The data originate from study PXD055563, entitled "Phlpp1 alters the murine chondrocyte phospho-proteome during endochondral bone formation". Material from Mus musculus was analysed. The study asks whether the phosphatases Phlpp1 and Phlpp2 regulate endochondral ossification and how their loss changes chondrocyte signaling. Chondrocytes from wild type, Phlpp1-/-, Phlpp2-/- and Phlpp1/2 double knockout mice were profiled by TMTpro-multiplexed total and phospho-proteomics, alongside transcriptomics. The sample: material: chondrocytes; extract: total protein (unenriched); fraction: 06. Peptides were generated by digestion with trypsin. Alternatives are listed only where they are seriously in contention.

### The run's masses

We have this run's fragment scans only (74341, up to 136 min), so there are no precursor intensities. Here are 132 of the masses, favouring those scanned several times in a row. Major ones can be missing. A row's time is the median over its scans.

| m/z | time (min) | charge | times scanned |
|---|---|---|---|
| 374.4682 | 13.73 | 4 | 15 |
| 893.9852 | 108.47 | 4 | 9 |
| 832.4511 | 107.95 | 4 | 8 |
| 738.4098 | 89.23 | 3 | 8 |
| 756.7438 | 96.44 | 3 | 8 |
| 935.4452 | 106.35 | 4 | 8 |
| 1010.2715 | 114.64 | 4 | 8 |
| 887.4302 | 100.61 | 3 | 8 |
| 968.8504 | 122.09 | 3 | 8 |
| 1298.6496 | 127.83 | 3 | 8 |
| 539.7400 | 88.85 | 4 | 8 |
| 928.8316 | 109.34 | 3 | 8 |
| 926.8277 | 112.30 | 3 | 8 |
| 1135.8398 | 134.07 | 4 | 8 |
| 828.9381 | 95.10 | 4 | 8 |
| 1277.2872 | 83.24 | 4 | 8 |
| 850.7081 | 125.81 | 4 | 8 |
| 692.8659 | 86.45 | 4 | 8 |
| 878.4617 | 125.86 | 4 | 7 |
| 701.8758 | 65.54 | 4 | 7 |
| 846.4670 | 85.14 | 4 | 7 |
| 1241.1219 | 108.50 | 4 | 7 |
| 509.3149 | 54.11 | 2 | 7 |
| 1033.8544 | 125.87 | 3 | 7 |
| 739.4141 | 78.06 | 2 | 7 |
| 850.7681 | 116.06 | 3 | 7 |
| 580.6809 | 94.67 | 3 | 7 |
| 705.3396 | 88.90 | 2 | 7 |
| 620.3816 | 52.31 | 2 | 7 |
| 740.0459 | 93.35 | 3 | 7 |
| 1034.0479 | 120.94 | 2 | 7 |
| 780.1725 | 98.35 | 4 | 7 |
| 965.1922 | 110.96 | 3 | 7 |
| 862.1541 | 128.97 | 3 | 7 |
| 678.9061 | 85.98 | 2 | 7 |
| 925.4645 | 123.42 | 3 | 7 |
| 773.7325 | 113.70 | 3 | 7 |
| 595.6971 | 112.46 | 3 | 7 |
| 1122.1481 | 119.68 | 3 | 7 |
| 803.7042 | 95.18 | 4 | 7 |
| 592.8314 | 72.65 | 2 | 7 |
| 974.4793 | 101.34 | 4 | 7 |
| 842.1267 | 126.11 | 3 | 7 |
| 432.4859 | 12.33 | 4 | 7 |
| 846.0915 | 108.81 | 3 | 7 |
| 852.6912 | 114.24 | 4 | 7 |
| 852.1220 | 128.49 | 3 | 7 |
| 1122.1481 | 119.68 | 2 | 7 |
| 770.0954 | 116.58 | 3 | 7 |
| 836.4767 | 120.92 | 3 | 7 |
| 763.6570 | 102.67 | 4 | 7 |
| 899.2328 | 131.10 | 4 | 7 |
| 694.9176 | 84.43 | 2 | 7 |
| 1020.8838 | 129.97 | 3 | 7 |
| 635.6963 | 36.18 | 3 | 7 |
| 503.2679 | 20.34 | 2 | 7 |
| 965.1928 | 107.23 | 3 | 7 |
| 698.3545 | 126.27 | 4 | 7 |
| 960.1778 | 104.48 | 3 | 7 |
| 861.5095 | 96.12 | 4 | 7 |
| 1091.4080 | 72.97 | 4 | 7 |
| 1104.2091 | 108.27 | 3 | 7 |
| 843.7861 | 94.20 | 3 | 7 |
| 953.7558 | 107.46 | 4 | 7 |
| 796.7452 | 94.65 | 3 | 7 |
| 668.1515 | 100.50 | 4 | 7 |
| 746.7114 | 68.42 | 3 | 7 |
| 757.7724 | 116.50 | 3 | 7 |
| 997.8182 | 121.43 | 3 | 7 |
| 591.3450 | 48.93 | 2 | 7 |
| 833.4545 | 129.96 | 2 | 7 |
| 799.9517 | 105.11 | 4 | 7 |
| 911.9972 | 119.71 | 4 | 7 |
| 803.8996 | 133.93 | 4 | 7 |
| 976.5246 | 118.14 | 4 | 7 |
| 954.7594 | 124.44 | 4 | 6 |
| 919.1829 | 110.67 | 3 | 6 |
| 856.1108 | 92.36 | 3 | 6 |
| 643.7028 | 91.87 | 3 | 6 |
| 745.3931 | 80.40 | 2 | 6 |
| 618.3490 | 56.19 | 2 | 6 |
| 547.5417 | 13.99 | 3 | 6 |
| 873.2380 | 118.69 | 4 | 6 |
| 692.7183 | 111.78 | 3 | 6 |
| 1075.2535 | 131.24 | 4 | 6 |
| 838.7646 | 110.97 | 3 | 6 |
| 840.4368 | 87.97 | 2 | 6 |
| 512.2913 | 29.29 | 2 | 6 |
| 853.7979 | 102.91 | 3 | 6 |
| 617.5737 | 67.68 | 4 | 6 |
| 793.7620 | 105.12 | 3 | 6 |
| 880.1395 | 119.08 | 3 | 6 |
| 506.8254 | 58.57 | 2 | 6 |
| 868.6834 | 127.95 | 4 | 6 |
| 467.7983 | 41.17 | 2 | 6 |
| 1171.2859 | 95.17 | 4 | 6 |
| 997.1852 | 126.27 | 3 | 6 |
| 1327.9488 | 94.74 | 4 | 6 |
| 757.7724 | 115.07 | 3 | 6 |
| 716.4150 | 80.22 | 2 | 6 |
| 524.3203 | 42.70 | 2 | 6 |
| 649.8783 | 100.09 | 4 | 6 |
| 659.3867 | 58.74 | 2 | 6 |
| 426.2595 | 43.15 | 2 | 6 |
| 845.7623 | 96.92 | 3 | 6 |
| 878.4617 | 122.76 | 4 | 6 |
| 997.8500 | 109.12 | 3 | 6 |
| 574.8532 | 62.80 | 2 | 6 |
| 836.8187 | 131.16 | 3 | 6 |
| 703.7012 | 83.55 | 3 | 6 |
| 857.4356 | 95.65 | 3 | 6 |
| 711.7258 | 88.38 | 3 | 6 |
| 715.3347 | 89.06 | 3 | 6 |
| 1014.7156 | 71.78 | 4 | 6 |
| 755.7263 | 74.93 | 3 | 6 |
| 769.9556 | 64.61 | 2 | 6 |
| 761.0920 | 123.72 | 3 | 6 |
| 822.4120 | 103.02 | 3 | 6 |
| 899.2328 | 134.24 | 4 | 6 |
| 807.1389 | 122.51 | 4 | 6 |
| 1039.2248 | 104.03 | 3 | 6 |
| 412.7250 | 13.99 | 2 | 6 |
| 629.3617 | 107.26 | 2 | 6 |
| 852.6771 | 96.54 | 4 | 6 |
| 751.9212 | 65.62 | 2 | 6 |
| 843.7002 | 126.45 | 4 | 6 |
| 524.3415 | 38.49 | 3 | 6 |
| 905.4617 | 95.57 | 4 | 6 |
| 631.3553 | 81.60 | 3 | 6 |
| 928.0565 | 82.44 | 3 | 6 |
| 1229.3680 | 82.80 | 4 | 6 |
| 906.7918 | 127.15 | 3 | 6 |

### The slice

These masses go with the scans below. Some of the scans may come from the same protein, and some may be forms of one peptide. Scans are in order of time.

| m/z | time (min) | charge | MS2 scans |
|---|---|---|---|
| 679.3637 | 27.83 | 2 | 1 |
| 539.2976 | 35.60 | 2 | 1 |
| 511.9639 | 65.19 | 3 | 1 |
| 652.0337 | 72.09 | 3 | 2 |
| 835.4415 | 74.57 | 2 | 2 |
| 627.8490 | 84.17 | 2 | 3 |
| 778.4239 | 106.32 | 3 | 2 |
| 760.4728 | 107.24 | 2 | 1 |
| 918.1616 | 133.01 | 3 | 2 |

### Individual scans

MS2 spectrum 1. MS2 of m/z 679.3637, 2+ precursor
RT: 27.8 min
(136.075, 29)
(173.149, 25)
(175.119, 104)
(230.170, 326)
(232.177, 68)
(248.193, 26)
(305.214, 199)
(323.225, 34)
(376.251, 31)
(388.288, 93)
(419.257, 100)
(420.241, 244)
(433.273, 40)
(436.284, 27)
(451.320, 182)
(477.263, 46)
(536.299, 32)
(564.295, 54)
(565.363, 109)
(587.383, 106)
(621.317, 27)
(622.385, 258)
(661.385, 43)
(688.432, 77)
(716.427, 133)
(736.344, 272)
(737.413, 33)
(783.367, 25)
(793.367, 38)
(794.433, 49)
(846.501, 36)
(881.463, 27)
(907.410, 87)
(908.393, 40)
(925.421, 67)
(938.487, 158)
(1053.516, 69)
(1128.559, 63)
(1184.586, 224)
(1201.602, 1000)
Sequences that fit:
1. [+304.2071]-DGSGDGNK[+304.2071] [99%]
Peak annotations:
ion	m/z
y1	451.320
y2	565.363
y3	622.385
y4	737.413
y5	794.433
y6	881.463
y7	938.487
b1	420.241
b2	477.263
b3	564.295
b4	621.317
b5	736.344
b6	793.367
b7	907.410
a3	536.299
intact tag	305.214

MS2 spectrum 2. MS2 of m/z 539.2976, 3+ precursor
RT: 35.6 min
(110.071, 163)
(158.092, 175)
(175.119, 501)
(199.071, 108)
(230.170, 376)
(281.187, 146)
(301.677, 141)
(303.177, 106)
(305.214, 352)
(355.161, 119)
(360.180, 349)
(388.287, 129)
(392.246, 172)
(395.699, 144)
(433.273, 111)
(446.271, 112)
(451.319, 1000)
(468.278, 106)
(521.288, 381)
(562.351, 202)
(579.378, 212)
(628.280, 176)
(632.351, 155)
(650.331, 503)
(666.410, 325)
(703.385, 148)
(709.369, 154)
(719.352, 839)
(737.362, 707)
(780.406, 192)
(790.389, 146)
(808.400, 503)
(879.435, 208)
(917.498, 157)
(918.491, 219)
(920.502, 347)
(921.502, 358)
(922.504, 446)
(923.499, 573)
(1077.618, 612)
Sequences that fit:
1. [+304.2071]-SEESAAASQK[+304.2071] [99%]
Peak annotations:
ion	m/z
y1	451.319
y2	579.378
y3	666.410
b1	392.246
b2	521.288
b3	650.331
b4	737.362
b5	808.400
b6	879.435
y2-NH3	562.351
b4-H2O	719.352
b5-H2O	790.389
a4	709.369
a5	780.406
intact tag	305.214

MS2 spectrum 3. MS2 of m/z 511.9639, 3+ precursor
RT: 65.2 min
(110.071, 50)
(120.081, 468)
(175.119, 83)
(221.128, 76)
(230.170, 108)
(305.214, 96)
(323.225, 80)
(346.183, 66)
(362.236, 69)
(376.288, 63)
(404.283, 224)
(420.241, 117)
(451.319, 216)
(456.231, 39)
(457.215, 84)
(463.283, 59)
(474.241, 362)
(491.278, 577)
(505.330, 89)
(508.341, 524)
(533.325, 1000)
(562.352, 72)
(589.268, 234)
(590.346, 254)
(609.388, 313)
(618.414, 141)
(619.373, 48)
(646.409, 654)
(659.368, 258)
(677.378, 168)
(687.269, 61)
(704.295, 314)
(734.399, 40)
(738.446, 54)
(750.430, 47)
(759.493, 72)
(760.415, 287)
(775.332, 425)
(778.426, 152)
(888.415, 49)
Sequences that fit:
1. [+304.2071]-GEVSTFTGK[+304.2071] [99%]
Peak annotations:
ion	m/z
y1	451.319
y2	508.341
y3	609.388
b1	362.236
b2	491.278
b3	590.346
b4	677.378
b5	778.426
y4-H2O	738.446
b4-H2O	659.368
b5-H2O	760.415
a2	463.283
a3	562.352
a5	750.430
F immonium	120.081
intact tag	305.214

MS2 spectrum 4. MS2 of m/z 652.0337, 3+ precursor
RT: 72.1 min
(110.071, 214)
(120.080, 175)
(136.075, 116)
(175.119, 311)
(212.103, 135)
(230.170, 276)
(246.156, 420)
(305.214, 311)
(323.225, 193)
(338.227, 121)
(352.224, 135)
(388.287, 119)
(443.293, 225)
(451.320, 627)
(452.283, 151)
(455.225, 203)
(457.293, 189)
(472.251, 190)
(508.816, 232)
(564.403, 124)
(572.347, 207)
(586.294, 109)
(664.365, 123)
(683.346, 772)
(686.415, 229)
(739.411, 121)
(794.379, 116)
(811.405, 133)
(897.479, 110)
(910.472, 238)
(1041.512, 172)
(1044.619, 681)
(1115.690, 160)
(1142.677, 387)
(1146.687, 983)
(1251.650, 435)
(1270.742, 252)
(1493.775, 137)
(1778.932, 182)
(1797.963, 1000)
Sequences that fit:
1. [+304.2071]-RLEPLMVQPNPEAR [99%]
Peak annotations:
ion	m/z
y1	175.119
y2	246.156
y4	472.251
y5	586.294
y6	683.346
y7	811.405
y8	910.472
y9	1041.512
y11	1251.650
y13	1493.775
b3^2+	352.224
b5^2+	457.293
b6	1044.619
b7^2+	572.347
y4-NH3	455.225
y7-NH3	794.379
b3-NH3	686.415
internal-PN	212.103
intact tag	305.214

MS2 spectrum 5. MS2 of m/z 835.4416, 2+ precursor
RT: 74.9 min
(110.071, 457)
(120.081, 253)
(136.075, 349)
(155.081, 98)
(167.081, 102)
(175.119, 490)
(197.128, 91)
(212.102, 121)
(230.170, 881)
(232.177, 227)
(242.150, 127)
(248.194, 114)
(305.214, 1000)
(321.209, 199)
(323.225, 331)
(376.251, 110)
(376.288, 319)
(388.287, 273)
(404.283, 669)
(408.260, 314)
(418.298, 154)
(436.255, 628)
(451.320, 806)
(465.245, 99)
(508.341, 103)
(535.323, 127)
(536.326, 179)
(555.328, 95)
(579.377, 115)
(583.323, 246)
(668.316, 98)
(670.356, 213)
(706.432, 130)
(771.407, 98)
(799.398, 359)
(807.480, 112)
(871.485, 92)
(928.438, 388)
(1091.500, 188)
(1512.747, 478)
Sequences that fit:
1. [+304.2071]-MFSEEYQK[+304.2071] [99%]
Peak annotations:
ion	m/z
y1	451.320
y2	579.377
y4	871.485
b1	436.255
b2	583.323
b3	670.356
b4	799.398
b5	928.438
b6	1091.500
a1	408.260
a2	555.328
a4	771.407
F immonium	120.081
Y immonium	136.075
intact tag	305.214

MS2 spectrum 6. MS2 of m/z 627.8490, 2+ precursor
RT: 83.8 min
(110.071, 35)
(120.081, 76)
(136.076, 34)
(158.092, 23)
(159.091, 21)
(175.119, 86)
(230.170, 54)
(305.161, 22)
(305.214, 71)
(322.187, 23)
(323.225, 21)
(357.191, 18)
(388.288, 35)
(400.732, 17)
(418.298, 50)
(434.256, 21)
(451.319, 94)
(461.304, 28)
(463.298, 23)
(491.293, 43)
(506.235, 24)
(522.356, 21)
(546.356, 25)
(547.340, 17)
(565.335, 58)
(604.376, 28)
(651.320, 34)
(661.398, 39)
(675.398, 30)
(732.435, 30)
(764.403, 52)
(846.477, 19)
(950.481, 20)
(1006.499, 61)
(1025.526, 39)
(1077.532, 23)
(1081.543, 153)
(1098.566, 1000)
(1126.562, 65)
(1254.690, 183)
Sequences that fit:
1. [+304.2071]-WLGANSFR [99%]
Peak annotations:
ion	m/z
y1	175.119
y2	322.187
y6	651.320
y7	764.403
b1	491.293
b2	604.376
b3	661.398
b4	732.435
b5	846.477
y1-NH3	158.092
y2-NH3	305.161
y4-NH3	506.235
a1	463.298
precursor	1254.690
F immonium	120.081
W immonium	159.091
intact tag	305.214

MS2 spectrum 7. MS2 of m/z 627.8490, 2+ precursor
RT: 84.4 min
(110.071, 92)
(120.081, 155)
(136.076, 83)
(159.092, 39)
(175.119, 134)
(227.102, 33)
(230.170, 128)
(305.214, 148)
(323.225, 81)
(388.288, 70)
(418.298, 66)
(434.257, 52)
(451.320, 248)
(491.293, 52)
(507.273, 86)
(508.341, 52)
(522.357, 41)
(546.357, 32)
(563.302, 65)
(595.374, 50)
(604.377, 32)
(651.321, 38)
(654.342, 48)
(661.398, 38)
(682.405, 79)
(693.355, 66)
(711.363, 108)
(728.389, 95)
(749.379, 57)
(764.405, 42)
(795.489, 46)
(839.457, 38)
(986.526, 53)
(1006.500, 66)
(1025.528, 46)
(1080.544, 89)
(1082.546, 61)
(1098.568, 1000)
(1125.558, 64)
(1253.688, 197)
Same precursor as scan 6. Shared peaks include scan 6's b1, b2, b3, y1, y6 and y7.
Sequences that fit:
1. [+304.2071]-WLGANSFR [90%]
Peak annotations:
ion	m/z
y1	175.119
y6	651.321
y7	764.405
b1	491.293
b2	604.377
b3	661.398
F immonium	120.081
W immonium	159.092
intact tag	305.214

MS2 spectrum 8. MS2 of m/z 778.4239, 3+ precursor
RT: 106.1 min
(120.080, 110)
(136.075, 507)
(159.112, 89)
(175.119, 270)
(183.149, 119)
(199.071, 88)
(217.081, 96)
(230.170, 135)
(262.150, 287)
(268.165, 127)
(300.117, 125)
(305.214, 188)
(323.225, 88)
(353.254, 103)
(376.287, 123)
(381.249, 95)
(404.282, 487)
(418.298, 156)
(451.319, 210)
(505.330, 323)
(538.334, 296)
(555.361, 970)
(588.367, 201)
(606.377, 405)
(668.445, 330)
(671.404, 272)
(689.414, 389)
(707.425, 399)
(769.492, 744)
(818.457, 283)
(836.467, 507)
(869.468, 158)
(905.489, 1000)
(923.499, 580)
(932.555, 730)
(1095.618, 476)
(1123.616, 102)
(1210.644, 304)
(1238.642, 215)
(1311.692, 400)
Sequences that fit:
1. [+304.2071]-VTTTESVTDYYTLPIGIR [99%]
Peak annotations:
ion	m/z
y1	175.119
y5	555.361
y6	668.445
y7	769.492
y8	932.555
y9	1095.618
y10	1210.644
y11	1311.692
b1	404.282
b2	505.330
b3	606.377
b4	707.425
b5	836.467
b6	923.499
b8	1123.616
b9	1238.642
y5-NH3	538.334
b3-H2O	588.367
b4-H2O	689.414
b5-H2O	818.457
b6-H2O	905.489
a1	376.287
internal-ES-H2O	199.071
internal-ES	217.081
internal-PIG	268.165
internal-LPIG	381.249
Y immonium	136.075
intact tag	305.214

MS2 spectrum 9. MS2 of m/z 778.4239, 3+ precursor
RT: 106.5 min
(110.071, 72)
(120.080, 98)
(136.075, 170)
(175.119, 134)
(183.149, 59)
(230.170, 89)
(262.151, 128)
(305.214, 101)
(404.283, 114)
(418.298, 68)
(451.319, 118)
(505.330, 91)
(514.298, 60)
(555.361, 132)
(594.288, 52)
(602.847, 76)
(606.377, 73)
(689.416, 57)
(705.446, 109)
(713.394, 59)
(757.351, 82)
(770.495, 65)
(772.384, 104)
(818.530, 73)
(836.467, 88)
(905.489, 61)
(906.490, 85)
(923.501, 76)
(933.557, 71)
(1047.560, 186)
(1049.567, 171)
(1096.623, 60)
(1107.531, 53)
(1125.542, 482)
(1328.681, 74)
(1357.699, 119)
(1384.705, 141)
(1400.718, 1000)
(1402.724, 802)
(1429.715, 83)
Same precursor as scan 8 and at about the same time. Shared peaks include that scan's b1, b2, b3, b5, b6, y1 and y5.
Sequences that fit:
1. [+304.2071]-VTTTESVTDYYTLPIGIR [90%]
Peak annotations:
ion	m/z
y1	175.119
y5	555.361
b1	404.283
b2	505.330
b3	606.377
b5	836.467
b6	923.501
b4-H2O	689.416
b6-H2O	905.489
Y immonium	136.075
intact tag	305.214

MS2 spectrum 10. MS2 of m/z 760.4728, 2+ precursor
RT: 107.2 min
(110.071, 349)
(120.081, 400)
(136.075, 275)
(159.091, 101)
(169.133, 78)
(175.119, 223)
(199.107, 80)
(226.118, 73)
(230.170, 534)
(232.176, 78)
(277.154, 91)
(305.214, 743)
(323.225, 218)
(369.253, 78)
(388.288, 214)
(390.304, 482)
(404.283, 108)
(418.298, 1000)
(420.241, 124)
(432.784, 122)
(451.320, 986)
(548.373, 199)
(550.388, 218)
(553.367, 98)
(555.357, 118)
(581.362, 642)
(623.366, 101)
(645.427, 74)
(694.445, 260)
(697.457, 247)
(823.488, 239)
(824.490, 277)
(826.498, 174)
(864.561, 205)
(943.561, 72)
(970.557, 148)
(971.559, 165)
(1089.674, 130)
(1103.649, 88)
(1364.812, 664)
Sequences that fit:
1. [+304.2071]-LYIEFVK[+304.2071] [99%]
Peak annotations:
ion	m/z
y1	451.320
y2	550.388
y3	697.457
y4	826.498
b1	418.298
b2	581.362
b3	694.445
b4	823.488
b5	970.557
a1	390.304
a2	553.367
internal-YI	277.154
F immonium	120.081
Y immonium	136.075
intact tag	305.214
b5 isotope	971.559

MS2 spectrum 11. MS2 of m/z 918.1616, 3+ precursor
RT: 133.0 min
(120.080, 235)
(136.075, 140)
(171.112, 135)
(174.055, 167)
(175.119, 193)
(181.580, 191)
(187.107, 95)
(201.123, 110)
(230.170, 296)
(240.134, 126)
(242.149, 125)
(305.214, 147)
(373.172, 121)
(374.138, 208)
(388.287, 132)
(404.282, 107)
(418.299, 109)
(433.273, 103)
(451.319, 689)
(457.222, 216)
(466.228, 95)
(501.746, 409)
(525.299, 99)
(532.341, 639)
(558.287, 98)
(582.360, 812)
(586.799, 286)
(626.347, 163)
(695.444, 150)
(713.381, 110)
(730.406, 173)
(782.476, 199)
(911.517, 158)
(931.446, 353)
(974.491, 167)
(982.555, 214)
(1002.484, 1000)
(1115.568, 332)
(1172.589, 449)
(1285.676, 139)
Sequences that fit: unassigned

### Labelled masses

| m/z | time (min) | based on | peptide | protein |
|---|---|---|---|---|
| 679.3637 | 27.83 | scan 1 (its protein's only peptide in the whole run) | [+304.2071]-DGSGDGNK[+304.2071] | Clpx (rests on one peptide) |
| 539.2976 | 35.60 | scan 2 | [+304.2071]-SEESAAASQK[+304.2071] | Tulp3 |
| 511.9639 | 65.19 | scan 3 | [+304.2071]-GEVSTFTGK[+304.2071] | Mlec |
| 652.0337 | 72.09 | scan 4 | [+304.2071]-RLEPLMVQPNPEAR | Tulp3 |
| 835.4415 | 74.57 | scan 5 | [+304.2071]-MFSEEYQK[+304.2071] | Gusb |
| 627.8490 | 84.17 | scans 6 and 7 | [+304.2071]-WLGANSFR | Gusb |
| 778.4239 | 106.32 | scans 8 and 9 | [+304.2071]-VTTTESVTDYYTLPIGIR | Gusb |
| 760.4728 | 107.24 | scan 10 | [+304.2071]-LYIEFVK[+304.2071] | Mlec |
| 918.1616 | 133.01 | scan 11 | unlabelled | - |

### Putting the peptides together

- Scans 2 and 4: 2 peptides of Tubby-related protein 3 (Tulp3, O88413). These scans cover residues 43-56 and 172-181 of its 460 residues.
- Scans 3 and 10: 2 peptides of Malectin (Mlec, Q6ZQI3). These scans cover residues 181-196 of its 291 residues.
- Scans 5, 6, 7, 8 and 9: 3 peptides of Beta-glucuronidase (Gusb, P12265). These scans cover residues 306-323, 371-378 and 552-559 of its 648 residues.